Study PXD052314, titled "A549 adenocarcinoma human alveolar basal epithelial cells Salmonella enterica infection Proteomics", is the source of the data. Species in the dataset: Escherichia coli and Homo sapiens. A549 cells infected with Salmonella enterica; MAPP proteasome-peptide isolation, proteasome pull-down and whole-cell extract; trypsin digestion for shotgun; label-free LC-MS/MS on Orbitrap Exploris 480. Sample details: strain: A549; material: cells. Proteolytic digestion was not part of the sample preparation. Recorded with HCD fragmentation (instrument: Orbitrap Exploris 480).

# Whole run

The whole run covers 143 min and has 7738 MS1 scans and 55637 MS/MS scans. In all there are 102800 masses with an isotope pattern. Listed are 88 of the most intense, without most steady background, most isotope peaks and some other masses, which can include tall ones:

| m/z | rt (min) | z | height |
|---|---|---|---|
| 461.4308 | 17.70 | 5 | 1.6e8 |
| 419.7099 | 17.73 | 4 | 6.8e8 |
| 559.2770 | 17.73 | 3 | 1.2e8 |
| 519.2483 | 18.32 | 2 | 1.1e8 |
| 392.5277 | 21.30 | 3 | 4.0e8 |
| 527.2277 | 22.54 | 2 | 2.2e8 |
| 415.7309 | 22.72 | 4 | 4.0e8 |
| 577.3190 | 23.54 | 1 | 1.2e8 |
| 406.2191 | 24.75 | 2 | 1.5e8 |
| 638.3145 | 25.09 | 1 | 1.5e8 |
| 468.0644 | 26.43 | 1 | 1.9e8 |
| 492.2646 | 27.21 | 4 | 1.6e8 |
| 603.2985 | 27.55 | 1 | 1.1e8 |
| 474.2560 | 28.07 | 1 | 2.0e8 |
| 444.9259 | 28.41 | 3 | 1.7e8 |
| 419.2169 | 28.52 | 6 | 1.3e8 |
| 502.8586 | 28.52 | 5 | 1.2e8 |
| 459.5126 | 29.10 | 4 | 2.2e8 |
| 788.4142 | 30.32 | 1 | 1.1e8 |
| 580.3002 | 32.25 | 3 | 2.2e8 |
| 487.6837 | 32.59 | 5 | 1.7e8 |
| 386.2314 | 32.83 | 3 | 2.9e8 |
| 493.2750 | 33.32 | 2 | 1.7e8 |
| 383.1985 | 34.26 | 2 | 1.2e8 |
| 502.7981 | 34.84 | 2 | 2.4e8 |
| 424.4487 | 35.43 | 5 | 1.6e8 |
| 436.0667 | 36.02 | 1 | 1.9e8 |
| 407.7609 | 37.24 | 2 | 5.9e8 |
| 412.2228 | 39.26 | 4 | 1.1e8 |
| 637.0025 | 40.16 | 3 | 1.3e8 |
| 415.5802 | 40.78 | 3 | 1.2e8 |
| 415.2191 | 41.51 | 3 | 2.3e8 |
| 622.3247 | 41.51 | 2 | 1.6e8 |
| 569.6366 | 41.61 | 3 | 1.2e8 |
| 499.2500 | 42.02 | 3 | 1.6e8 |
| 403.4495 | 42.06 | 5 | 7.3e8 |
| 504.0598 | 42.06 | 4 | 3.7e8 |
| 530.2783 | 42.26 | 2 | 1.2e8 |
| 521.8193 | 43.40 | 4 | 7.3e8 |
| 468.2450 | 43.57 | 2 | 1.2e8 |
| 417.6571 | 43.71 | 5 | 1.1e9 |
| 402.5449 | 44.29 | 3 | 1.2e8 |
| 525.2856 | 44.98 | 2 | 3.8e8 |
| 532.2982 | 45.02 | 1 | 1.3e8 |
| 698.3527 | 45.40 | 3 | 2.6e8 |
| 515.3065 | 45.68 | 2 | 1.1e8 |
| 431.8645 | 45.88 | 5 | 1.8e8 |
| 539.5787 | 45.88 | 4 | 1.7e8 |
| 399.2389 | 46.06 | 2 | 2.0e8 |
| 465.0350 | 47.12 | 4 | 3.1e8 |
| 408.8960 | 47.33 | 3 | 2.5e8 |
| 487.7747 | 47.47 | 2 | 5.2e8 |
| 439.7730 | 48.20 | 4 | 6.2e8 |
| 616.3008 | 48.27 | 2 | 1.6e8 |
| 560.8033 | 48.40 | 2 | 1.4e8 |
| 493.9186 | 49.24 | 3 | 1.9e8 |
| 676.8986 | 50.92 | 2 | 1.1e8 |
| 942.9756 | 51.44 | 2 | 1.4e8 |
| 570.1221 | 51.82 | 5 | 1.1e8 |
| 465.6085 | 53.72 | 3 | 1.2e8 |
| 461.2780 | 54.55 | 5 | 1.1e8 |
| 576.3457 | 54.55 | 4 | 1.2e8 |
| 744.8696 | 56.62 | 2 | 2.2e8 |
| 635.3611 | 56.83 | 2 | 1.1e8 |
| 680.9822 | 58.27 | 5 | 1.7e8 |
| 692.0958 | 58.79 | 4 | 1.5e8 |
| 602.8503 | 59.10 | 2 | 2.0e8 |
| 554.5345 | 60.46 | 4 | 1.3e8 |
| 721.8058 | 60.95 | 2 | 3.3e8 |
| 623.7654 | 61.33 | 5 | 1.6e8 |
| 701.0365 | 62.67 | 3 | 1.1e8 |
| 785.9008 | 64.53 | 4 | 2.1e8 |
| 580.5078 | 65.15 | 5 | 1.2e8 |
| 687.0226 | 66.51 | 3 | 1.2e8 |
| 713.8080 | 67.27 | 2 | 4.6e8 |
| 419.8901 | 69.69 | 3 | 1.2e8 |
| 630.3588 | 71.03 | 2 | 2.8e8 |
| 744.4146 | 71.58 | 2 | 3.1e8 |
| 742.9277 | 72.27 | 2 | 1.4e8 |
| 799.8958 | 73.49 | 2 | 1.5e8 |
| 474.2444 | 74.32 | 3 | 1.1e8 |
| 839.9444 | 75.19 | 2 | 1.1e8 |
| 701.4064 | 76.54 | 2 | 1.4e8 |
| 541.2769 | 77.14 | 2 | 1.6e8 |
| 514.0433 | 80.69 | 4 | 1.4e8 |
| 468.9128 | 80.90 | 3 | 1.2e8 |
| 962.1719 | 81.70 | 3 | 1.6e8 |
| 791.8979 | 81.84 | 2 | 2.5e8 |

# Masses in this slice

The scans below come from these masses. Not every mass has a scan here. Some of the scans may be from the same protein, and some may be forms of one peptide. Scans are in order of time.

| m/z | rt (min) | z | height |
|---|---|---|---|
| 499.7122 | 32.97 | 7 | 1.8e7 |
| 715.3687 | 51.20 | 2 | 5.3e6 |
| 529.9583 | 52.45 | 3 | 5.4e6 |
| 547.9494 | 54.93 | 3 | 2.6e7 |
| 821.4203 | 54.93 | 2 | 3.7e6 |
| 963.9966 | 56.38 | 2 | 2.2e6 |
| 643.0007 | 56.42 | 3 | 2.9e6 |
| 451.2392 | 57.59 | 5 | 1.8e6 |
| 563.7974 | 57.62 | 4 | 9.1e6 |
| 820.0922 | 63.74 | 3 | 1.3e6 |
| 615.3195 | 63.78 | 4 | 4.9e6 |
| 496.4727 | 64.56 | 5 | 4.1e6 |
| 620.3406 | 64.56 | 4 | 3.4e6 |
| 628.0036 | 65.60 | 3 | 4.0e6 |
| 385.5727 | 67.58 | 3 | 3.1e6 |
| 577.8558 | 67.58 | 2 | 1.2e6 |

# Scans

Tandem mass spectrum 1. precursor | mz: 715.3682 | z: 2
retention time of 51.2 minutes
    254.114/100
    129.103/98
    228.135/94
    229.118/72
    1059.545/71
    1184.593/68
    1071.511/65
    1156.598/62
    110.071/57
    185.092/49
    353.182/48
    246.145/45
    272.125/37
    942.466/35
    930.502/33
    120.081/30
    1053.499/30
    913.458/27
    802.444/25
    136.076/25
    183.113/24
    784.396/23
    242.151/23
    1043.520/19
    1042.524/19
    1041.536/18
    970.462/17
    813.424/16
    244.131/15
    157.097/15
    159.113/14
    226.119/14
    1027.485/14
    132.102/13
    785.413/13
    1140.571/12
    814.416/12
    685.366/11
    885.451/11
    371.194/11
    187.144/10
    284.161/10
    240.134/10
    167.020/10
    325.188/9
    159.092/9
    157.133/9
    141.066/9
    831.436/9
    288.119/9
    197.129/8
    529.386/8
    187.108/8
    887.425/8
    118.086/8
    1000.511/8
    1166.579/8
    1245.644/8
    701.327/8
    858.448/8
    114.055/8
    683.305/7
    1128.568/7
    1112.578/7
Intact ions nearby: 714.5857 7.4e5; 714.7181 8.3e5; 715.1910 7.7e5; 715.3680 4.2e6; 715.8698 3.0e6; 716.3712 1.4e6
Interpretation: [Acetyl]-AASVEQREGTIQV
Confidence in the match: high, 99%
From: Putative protein-lysine deacylase ABHD14B (ABHD14B, Q96IU4)
Explained peaks:
| m/z | ion |
|---|---|
| 114.055 | b_1 |
| 118.086 | y_1 |
| 157.097 | a_2 |
| 159.113 | internal SV-CO |
| 185.092 | b_2 |
| 187.108 | internal SV |
| 228.135 | y_2-H2O |
| 229.118 | y_2-NH3 |
| 242.151 | internal IQ |
| 244.131 | a_3 |
| 246.145 | y_2 |
| 254.114 | b_3-H2O |
| 272.125 | b_3 |
| 288.119 | internal EGT |
| 353.182 | b_4-H2O |
| 371.194 | b_4 |
| 784.396 | b_7 |
| 785.413 | y_7-NH3 |
| 802.444 | y_7 |
| 930.502 | y_8 |
| 942.466 | a_9 |
| 970.462 | b_9 |
| 1041.536 | y_9-H2O |
| 1042.524 | y_9-NH3 |
| 1043.520 | a_10 |
| 1053.499 | b_10-H2O |
| 1059.545 | y_9 |
| 1071.511 | b_10 |
| 1156.598 | a_11 |
| 1166.579 | b_11-H2O |
| 1184.593 | b_11 |
| 1245.644 | y_11 |

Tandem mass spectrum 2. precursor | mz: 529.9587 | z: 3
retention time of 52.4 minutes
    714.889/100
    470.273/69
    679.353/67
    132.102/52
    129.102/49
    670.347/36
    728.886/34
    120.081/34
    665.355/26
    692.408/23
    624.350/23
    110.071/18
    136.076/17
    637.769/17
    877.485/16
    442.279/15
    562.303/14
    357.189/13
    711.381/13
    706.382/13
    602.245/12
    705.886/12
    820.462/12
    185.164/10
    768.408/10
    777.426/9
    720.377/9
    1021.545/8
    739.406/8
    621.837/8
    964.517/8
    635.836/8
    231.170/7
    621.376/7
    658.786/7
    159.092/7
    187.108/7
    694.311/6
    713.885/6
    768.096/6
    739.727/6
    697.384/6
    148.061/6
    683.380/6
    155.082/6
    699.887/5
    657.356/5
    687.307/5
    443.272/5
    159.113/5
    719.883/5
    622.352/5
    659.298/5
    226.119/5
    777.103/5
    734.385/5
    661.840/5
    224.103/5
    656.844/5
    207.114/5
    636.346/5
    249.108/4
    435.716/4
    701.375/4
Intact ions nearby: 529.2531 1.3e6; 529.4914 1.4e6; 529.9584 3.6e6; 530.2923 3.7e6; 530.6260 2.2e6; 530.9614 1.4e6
Interpretation: REALPGSGQARFSVL
Confidence in the match: high, 99%
From: Putative protein-lysine deacylase ABHD14B (ABHD14B, Q96IU4)
Explained peaks:
| m/z | ion |
|---|---|
| 120.081 | imm F |
| 132.102 | y_1 |
| 155.082 | internal PG |
| 159.113 | internal SV-CO |
| 187.108 | internal SV |
| 231.170 | y_2 |
| 357.189 | b_3 |
| 442.279 | a_4 |
| 470.273 | b_4 |
| 562.303 | b_11++ |
| 621.376 | y_5 |
| 624.350 | b_6 |
| 635.836 | b_12++ |
| 670.347 | b_13-H2O++ |
| 679.353 | b_13++ |
| 683.380 | a_7 |
| 692.408 | y_6 |
| 711.381 | b_7 |
| 719.883 | b_14-H2O++ |
| 720.377 | b_14-NH3++ |
| 728.886 | b_14++ |
| 768.408 | b_8 |
| 820.462 | y_7 |
| 877.485 | y_8 |
| 964.517 | y_9 |
| 1021.545 | y_10 |

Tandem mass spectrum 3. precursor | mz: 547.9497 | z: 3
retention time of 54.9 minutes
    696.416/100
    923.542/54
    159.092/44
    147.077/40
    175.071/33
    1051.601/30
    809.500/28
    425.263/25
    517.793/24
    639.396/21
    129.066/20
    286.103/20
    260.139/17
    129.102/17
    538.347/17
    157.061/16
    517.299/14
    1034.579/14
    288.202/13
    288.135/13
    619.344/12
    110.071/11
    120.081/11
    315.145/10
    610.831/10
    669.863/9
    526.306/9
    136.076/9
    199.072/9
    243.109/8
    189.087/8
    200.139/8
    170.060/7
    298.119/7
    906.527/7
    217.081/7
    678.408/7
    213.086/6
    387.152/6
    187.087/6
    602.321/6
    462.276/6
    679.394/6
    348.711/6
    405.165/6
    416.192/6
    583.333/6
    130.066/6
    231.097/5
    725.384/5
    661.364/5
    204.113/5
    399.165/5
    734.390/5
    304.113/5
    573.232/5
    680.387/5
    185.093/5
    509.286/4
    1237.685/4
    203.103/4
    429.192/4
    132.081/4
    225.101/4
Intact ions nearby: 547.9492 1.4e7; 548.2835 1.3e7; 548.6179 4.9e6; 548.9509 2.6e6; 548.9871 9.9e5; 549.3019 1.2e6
Interpretation: SSETWQNLGTLHRL
Confidence in the match: high, 99%
From: Putative protein-lysine deacylase ABHD14B (ABHD14B, Q96IU4)
Explained peaks:
| m/z | ion |
|---|---|
| 110.071 | imm H |
| 147.077 | a_2 |
| 157.061 | b_2-H2O |
| 159.092 | imm W |
| 175.071 | b_2 |
| 189.087 | internal SE-CO |
| 199.072 | internal SE-H2O |
| 203.103 | internal ET-CO |
| 213.086 | internal ET-H2O |
| 217.081 | internal SE |
| 231.097 | internal ET |
| 243.109 | internal QN |
| 260.139 | internal TW-CO |
| 286.103 | b_3-H2O |
| 288.135 | internal TW |
| 288.202 | y_2 |
| 304.113 | b_3 |
| 315.145 | internal WQ |
| 348.711 | y_6++ |
| 387.152 | b_4-H2O |
| 405.165 | b_4 |
| 416.192 | internal TWQ |
| 425.263 | y_3 |
| 429.192 | internal WQN |
| 462.276 | y_8++ |
| 517.299 | y_9-H2O++ |
| 517.793 | y_9-NH3++ |
| 526.306 | y_9++ |
| 538.347 | y_4 |
| 573.232 | b_5-H2O |
| 610.831 | y_10-NH3++ |
| 619.344 | y_10++ |
| 639.396 | y_5 |
| 669.863 | y_11++ |
| 678.408 | y_6-H2O |
| 679.394 | y_6-NH3 |
| 696.416 | y_6 |
| 725.384 | y_12-H2O++ |
| 734.390 | y_12++ |
| 809.500 | y_7 |
| 923.542 | y_8 |
| 1034.579 | y_9-NH3 |
| 1051.601 | y_9 |
| 1237.685 | y_10 |

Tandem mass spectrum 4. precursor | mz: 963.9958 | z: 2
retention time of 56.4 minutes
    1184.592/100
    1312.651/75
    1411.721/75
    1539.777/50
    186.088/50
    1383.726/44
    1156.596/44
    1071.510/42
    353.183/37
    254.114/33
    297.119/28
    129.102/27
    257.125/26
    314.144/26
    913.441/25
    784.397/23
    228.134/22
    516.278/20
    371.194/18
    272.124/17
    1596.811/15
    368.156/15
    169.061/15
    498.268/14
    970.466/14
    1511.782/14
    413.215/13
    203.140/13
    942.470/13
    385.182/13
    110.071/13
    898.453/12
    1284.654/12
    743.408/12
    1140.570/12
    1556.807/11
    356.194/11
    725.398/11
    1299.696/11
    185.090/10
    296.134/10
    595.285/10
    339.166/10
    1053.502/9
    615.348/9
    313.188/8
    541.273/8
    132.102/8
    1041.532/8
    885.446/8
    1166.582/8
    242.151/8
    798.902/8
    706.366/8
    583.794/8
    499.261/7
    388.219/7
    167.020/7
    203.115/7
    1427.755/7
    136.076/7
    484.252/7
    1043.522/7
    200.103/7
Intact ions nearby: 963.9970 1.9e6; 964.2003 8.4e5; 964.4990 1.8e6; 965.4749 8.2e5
Relative to scan 1, this peptide measures about 497.26 Da heavier. Shared peaks include scan 1's b_2, b_3, b_4, b_7, b_9, b_10 and b_11. Moved by the same mass: scan 1's y_1 to 615.348 (y_6 here), y_2 to 743.408 (y_7 here), y_7 to 1299.696 (y_12 here), y_8 to 1427.755 (y_13 here), y_9 to 1556.807 (y_14 here).
Interpretation: [Acetyl]-AASVEQREGTIQVQGQAL
Confidence in the match: high, 99%
From: Putative protein-lysine deacylase ABHD14B (ABHD14B, Q96IU4)
Explained peaks:
| m/z | ion |
|---|---|
| 132.102 | y_1 |
| 185.090 | b_2 |
| 186.088 | internal QG |
| 200.103 | internal QA |
| 203.140 | y_2 |
| 228.134 | internal QV |
| 242.151 | internal IQ |
| 254.114 | b_3-H2O |
| 257.125 | internal GQA |
| 272.124 | b_3 |
| 313.188 | y_3-H2O |
| 314.144 | internal QGQ |
| 353.183 | b_4-H2O |
| 356.194 | internal QVQ |
| 371.194 | b_4 |
| 385.182 | internal QGQA |
| 388.219 | y_4 |
| 413.215 | internal QVQG |
| 516.278 | y_5 |
| 583.794 | b_11-H2O++ |
| 615.348 | y_6 |
| 706.366 | b_13++ |
| 743.408 | y_7 |
| 784.397 | b_7 |
| 798.902 | b_15++ |
| 885.446 | a_8 |
| 898.453 | b_17++ |
| 913.441 | b_8 |
| 942.470 | a_9 |
| 970.466 | b_9 |
| 1053.502 | b_10-H2O |
| 1071.510 | b_10 |
| 1156.596 | a_11 |
| 1166.582 | b_11-H2O |
| 1184.592 | b_11 |
| 1284.654 | a_12 |
| 1299.696 | y_12 |
| 1312.651 | b_12 |
| 1383.726 | a_13 |
| 1411.721 | b_13 |
| 1427.755 | y_13 |
| 1511.782 | a_14 |
| 1539.777 | b_14 |
| 1556.807 | y_14 |
| 1596.811 | b_15 |

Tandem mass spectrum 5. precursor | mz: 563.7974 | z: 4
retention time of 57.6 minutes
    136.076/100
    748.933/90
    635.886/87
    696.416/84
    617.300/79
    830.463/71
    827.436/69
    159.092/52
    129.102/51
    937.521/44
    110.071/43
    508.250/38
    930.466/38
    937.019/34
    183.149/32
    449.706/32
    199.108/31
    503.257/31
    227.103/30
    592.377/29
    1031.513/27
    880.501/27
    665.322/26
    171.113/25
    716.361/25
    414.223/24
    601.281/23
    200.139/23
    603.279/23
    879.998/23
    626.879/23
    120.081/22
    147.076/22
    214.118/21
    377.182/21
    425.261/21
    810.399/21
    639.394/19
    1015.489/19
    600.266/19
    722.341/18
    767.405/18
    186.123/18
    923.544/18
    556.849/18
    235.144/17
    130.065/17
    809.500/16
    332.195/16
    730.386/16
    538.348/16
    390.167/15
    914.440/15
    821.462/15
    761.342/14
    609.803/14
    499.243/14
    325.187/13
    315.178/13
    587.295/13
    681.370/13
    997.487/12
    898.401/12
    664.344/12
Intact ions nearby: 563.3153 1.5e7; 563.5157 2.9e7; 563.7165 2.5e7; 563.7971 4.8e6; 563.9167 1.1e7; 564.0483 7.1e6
Against scan 3, this peptide measures about 610.33 Da heavier. The peaks in common include that scan's y_3, y_4, y_5, y_6, y_7 and y_8. Shifted by that mass: scan 3's b_3 to 914.440 (b_8 here), b_4 to 1015.489 (b_9 here).
Interpretation: HGIRFSSETWQNLGTLHRL
Confidence in the match: high, 99%
From: Putative protein-lysine deacylase ABHD14B (ABHD14B, Q96IU4)
Explained peaks:
| m/z | ion |
|---|---|
| 110.071 | imm H |
| 120.081 | imm F |
| 159.092 | imm W |
| 425.261 | y_3 |
| 499.243 | b_9-H2O++ |
| 508.250 | b_9++ |
| 538.348 | y_4 |
| 601.281 | b_10++ |
| 639.394 | y_5 |
| 665.322 | b_11++ |
| 696.416 | y_6 |
| 722.341 | b_12++ |
| 767.405 | b_7-H2O |
| 809.500 | y_7 |
| 914.440 | b_8 |
| 923.544 | y_8 |
| 997.487 | b_9-H2O |
| 1015.489 | b_9 |

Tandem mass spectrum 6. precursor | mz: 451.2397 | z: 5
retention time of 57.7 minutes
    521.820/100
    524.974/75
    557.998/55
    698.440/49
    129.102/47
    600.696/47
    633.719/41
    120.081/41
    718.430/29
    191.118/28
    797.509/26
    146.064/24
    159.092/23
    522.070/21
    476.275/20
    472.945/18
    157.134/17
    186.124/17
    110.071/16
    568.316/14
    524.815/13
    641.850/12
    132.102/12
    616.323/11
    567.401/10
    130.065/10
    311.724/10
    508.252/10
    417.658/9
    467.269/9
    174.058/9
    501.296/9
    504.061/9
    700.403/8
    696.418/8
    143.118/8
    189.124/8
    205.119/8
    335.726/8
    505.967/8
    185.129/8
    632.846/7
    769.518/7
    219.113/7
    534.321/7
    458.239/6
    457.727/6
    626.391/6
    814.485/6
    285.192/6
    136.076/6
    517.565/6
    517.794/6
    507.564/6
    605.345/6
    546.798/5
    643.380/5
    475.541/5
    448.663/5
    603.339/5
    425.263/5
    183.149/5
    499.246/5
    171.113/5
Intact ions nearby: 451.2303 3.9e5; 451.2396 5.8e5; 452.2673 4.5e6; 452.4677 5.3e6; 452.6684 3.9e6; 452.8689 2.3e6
The same neutral mass as scan 5, in a different charge state and at about the same time. The peaks in common include that scan's b_9++, y_3 and y_6.
Interpretation: HGIRFSSETWQNLGTLHRL
Confidence in the match: fairly high, 90%
From: Putative protein-lysine deacylase ABHD14B (ABHD14B, Q96IU4)
Explained peaks:
| m/z | ion |
|---|---|
| 110.071 | imm H |
| 120.081 | imm F |
| 132.102 | y_1 |
| 159.092 | imm W |
| 425.263 | y_3 |
| 457.727 | b_8++ |
| 499.246 | b_9-H2O++ |
| 508.252 | b_9++ |
| 517.794 | y_9-NH3++ |
| 696.418 | y_6 |

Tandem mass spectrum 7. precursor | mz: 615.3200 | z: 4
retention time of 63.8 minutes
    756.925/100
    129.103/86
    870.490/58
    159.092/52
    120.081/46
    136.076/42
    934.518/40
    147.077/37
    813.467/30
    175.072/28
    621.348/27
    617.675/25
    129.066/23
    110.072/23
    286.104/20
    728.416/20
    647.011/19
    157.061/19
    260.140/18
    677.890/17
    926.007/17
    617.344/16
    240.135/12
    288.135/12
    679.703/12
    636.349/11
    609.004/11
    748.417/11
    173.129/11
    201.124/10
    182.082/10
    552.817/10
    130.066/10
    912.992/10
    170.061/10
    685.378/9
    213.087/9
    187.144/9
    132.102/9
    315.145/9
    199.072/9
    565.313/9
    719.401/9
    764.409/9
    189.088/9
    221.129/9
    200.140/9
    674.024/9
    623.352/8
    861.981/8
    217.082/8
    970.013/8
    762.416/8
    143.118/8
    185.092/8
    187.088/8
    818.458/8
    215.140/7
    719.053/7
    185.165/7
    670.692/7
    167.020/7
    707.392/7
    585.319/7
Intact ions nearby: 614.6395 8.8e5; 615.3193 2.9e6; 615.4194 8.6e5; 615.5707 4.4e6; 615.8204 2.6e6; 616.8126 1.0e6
Compared with scan 3, this peptide measures about 816.42 Da heavier. The peaks in common include scan 3's b_2. Moved by the same mass, divided by the ion's charge: scan 3's y_6++ to 756.925 (y_14++ here), y_8++ to 870.490 (y_16++ here), y_9++ to 934.518 (y_17++ here).
Interpretation: SSETWQNLGTLHRLAQAGYRAV
Confidence in the match: high, 99%
From: Putative protein-lysine deacylase ABHD14B (ABHD14B, Q96IU4)
Explained peaks:
| m/z | ion |
|---|---|
| 110.072 | imm H |
| 129.066 | internal AG |
| 136.076 | imm Y |
| 147.077 | a_2 |
| 157.061 | b_2-H2O |
| 159.092 | imm W |
| 175.072 | b_2 |
| 187.144 | internal TL-CO |
| 189.088 | internal SE-CO |
| 199.072 | internal SE-H2O |
| 215.140 | internal TL |
| 217.082 | internal SE |
| 260.140 | internal TW-CO |
| 286.104 | b_3-H2O |
| 288.135 | internal TW |
| 315.145 | internal WQ |
| 552.817 | y_10++ |
| 565.313 | y_5 |
| 621.348 | y_11++ |
| 623.352 | y_17+++ |
| 636.349 | y_6 |
| 677.890 | y_12++ |
| 685.378 | y_18+++ |
| 719.053 | y_19+++ |
| 719.401 | y_13-H2O++ |
| 728.416 | y_13++ |
| 748.417 | y_14-NH3++ |
| 756.925 | y_14++ |
| 764.409 | y_7 |
| 813.467 | y_15++ |
| 861.981 | y_16-NH3++ |
| 870.490 | y_16++ |
| 926.007 | y_17-NH3++ |
| 934.518 | y_17++ |

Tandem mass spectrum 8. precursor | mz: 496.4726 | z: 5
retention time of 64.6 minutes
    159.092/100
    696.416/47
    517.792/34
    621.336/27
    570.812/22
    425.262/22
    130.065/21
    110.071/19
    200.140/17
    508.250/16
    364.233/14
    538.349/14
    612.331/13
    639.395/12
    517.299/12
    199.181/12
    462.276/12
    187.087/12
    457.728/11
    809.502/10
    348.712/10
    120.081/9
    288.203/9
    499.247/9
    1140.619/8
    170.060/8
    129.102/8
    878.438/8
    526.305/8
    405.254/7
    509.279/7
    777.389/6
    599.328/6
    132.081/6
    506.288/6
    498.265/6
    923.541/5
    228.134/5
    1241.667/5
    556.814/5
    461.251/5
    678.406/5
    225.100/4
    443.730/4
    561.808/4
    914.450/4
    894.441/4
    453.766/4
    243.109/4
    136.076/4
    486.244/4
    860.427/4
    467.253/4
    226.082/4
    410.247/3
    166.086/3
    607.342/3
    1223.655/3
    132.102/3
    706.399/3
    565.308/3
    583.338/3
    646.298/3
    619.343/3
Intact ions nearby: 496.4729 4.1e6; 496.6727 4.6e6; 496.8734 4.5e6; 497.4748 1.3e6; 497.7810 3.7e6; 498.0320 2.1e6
Compared with scan 6, this peptide measures about 226.16 Da heavier. Shared peaks include scan 6's y_1, y_3 and y_6. Shifted by that mass, divided by the ion's charge: that scan's b_8++ to 570.812 (b_10++ here), b_9++ to 621.336 (b_11++ here).
Interpretation: LLHGIRFSSETWQNLGTLHRL
Confidence in the match: high, 99%
From: Putative protein-lysine deacylase ABHD14B (ABHD14B, Q96IU4)
Explained peaks:
| m/z | ion |
|---|---|
| 110.071 | imm H |
| 120.081 | imm F |
| 132.102 | y_1 |
| 159.092 | imm W |
| 199.181 | a_2 |
| 200.140 | internal NL-CO |
| 228.134 | internal NL |
| 243.109 | internal QN |
| 288.203 | y_2 |
| 348.712 | y_6++ |
| 364.233 | b_3 |
| 405.254 | y_7++ |
| 425.262 | y_3 |
| 453.766 | b_8-H2O++ |
| 462.276 | y_8++ |
| 506.288 | b_9++ |
| 517.299 | y_9-H2O++ |
| 517.792 | y_9-NH3++ |
| 526.305 | y_9++ |
| 538.349 | y_4 |
| 561.808 | b_10-H2O++ |
| 570.812 | b_10++ |
| 612.331 | b_11-H2O++ |
| 619.343 | y_10++ |
| 621.336 | b_11++ |
| 639.395 | y_5 |
| 678.406 | y_6-H2O |
| 696.416 | y_6 |
| 809.502 | y_7 |
| 923.541 | y_8 |
| 1140.619 | b_10 |
| 1223.655 | b_11-H2O |
| 1241.667 | b_11 |

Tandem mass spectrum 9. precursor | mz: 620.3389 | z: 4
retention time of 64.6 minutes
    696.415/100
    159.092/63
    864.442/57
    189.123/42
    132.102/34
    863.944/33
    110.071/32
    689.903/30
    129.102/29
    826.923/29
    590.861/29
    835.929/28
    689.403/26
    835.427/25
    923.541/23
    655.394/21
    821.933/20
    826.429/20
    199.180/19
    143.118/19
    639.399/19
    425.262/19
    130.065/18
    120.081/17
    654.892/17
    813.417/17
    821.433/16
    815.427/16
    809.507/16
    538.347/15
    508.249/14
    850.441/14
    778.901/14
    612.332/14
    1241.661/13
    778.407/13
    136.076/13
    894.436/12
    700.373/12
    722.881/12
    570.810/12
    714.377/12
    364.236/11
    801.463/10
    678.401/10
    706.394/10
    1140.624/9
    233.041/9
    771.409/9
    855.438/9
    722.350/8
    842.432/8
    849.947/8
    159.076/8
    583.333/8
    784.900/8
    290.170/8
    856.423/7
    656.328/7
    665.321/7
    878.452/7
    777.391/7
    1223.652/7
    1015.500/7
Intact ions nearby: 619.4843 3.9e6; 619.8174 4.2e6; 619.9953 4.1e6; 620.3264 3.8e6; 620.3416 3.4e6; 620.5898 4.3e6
The same neutral mass as scan 8, at another charge and at about the same time. Recurring here: that scan's b_11, y_1, y_3, y_4, y_5, y_6, y_7 and y_8.
Interpretation: LLHGIRFSSETWQNLGTLHRL
Confidence in the match: high, 99%
From: Putative protein-lysine deacylase ABHD14B (ABHD14B, Q96IU4)
Explained peaks:
| m/z | ion |
|---|---|
| 110.071 | imm H |
| 120.081 | imm F |
| 132.102 | y_1 |
| 159.076 | internal GT |
| 159.092 | imm W |
| 199.180 | a_2 |
| 364.236 | b_3 |
| 425.262 | y_3 |
| 538.347 | y_4 |
| 570.810 | b_10++ |
| 612.332 | b_11-H2O++ |
| 639.399 | y_5 |
| 678.401 | y_6-H2O |
| 696.415 | y_6 |
| 714.377 | b_12++ |
| 778.407 | b_13++ |
| 809.507 | y_7 |
| 821.433 | y_14++ |
| 821.933 | y_14++ M+1 |
| 826.429 | b_14-H2O++ |
| 826.923 | b_14-NH3++ |
| 835.427 | b_14++ |
| 835.929 | b_14++ M+1 |
| 923.541 | y_8 |
| 1140.624 | b_10 |
| 1223.652 | b_11-H2O |
| 1241.661 | b_11 |

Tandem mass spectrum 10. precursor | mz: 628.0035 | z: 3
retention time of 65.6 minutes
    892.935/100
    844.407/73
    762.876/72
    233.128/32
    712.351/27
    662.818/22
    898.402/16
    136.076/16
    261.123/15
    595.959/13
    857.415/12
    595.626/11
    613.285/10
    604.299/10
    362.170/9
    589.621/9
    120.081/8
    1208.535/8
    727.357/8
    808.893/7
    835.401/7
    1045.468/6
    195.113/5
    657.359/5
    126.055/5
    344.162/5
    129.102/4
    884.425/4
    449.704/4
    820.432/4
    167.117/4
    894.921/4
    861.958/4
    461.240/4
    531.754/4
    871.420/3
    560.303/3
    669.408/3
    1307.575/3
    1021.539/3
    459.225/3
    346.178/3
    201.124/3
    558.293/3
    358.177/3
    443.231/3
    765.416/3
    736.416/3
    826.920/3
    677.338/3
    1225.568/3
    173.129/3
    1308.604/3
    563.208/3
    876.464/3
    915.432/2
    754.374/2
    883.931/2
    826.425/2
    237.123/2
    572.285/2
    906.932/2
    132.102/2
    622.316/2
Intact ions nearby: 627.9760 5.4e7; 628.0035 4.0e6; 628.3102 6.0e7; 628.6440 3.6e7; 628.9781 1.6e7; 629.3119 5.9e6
Against scan 2, this peptide measures about 294.13 Da heavier. Recurring here: scan 2's y_1 and y_10. Shifted by that mass, divided by the ion's charge: scan 2's b_13++ to 826.425 (b_15++ here).
Interpretation: FFREALPGSGQARFSVL
Confidence in the match: low, 60%
From: Putative protein-lysine deacylase ABHD14B (ABHD14B, Q96IU4), if the peptide is right
Explained peaks:
| m/z | ion |
|---|---|
| 120.081 | imm F |
| 132.102 | y_1 |
| 622.316 | parent-NH3+++ |
| 826.425 | b_15++ |
| 826.920 | b_15++ M+1 |
| 1021.539 | y_10 |

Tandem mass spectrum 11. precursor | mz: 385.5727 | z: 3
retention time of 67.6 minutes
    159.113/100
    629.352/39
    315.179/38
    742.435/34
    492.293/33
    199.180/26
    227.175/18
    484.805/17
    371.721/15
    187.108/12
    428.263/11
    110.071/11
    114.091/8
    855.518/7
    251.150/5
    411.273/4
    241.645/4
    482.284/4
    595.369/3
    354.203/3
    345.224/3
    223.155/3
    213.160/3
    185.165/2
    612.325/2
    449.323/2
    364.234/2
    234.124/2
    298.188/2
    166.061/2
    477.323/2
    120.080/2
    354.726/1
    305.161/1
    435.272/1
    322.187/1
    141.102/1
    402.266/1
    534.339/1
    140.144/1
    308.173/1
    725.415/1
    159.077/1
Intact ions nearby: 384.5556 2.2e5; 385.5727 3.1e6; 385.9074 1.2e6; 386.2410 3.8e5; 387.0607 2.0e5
Interpretation: SVLLLHGIRF
Confidence in the match: high, 99%
From: Putative protein-lysine deacylase ABHD14B (ABHD14B, Q96IU4)
Explained peaks:
| m/z | ion |
|---|---|
| 110.071 | imm H |
| 120.080 | imm F |
| 159.113 | a_2 |
| 185.165 | internal VL-CO |
| 187.108 | b_2 |
| 199.180 | internal LL-CO |
| 213.160 | internal VL |
| 223.155 | internal LH-CO |
| 227.175 | internal LL |
| 251.150 | internal LH |
| 305.161 | y_2-NH3 |
| 308.173 | internal LHG |
| 315.179 | y_5++ |
| 322.187 | y_2 |
| 364.234 | internal LLH |
| 371.721 | y_6++ |
| 428.263 | y_7++ |
| 435.272 | y_3 |
| 484.805 | y_8++ |
| 492.293 | y_4 |
| 534.339 | y_9++ |
| 612.325 | y_5-NH3 |
| 629.352 | y_5 |
| 725.415 | y_6-NH3 |
| 742.435 | y_6 |
| 855.518 | y_7 |

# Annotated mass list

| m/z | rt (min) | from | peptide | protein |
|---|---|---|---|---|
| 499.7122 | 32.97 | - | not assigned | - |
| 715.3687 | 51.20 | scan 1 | [Acetyl]-AASVEQREGTIQV | ABHD14B |
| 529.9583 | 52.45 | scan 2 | REALPGSGQARFSVL | ABHD14B |
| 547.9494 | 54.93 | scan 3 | SSETWQNLGTLHRL | ABHD14B |
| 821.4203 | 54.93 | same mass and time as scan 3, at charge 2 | SSETWQNLGTLHRL | ABHD14B |
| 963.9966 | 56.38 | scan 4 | [Acetyl]-AASVEQREGTIQVQGQAL | ABHD14B |
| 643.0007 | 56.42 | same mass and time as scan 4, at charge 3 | [Acetyl]-AASVEQREGTIQVQGQAL | ABHD14B |
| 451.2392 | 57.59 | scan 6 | HGIRFSSETWQNLGTLHRL | ABHD14B |
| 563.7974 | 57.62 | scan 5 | HGIRFSSETWQNLGTLHRL | ABHD14B |
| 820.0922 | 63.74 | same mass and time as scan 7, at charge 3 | SSETWQNLGTLHRLAQAGYRAV | ABHD14B |
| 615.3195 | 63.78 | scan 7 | SSETWQNLGTLHRLAQAGYRAV | ABHD14B |
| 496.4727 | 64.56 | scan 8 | LLHGIRFSSETWQNLGTLHRL | ABHD14B |
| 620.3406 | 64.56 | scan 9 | LLHGIRFSSETWQNLGTLHRL | ABHD14B |
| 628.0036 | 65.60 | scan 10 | FFREALPGSGQARFSVL (uncertain) | ABHD14B, if the peptide is right |
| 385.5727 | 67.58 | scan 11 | SVLLLHGIRF | ABHD14B |
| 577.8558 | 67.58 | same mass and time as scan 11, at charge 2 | SVLLLHGIRF | ABHD14B |

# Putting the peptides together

- Scans 1, 2, 3, 4, 5, 6, 7, 8, 9 and 11: 8 peptides of Putative protein-lysine deacylase ABHD14B (ABHD14B, Q96IU4). These scans cover residues 2-19 and 22-65 of its 210 residues. Scan 10 may belong here too.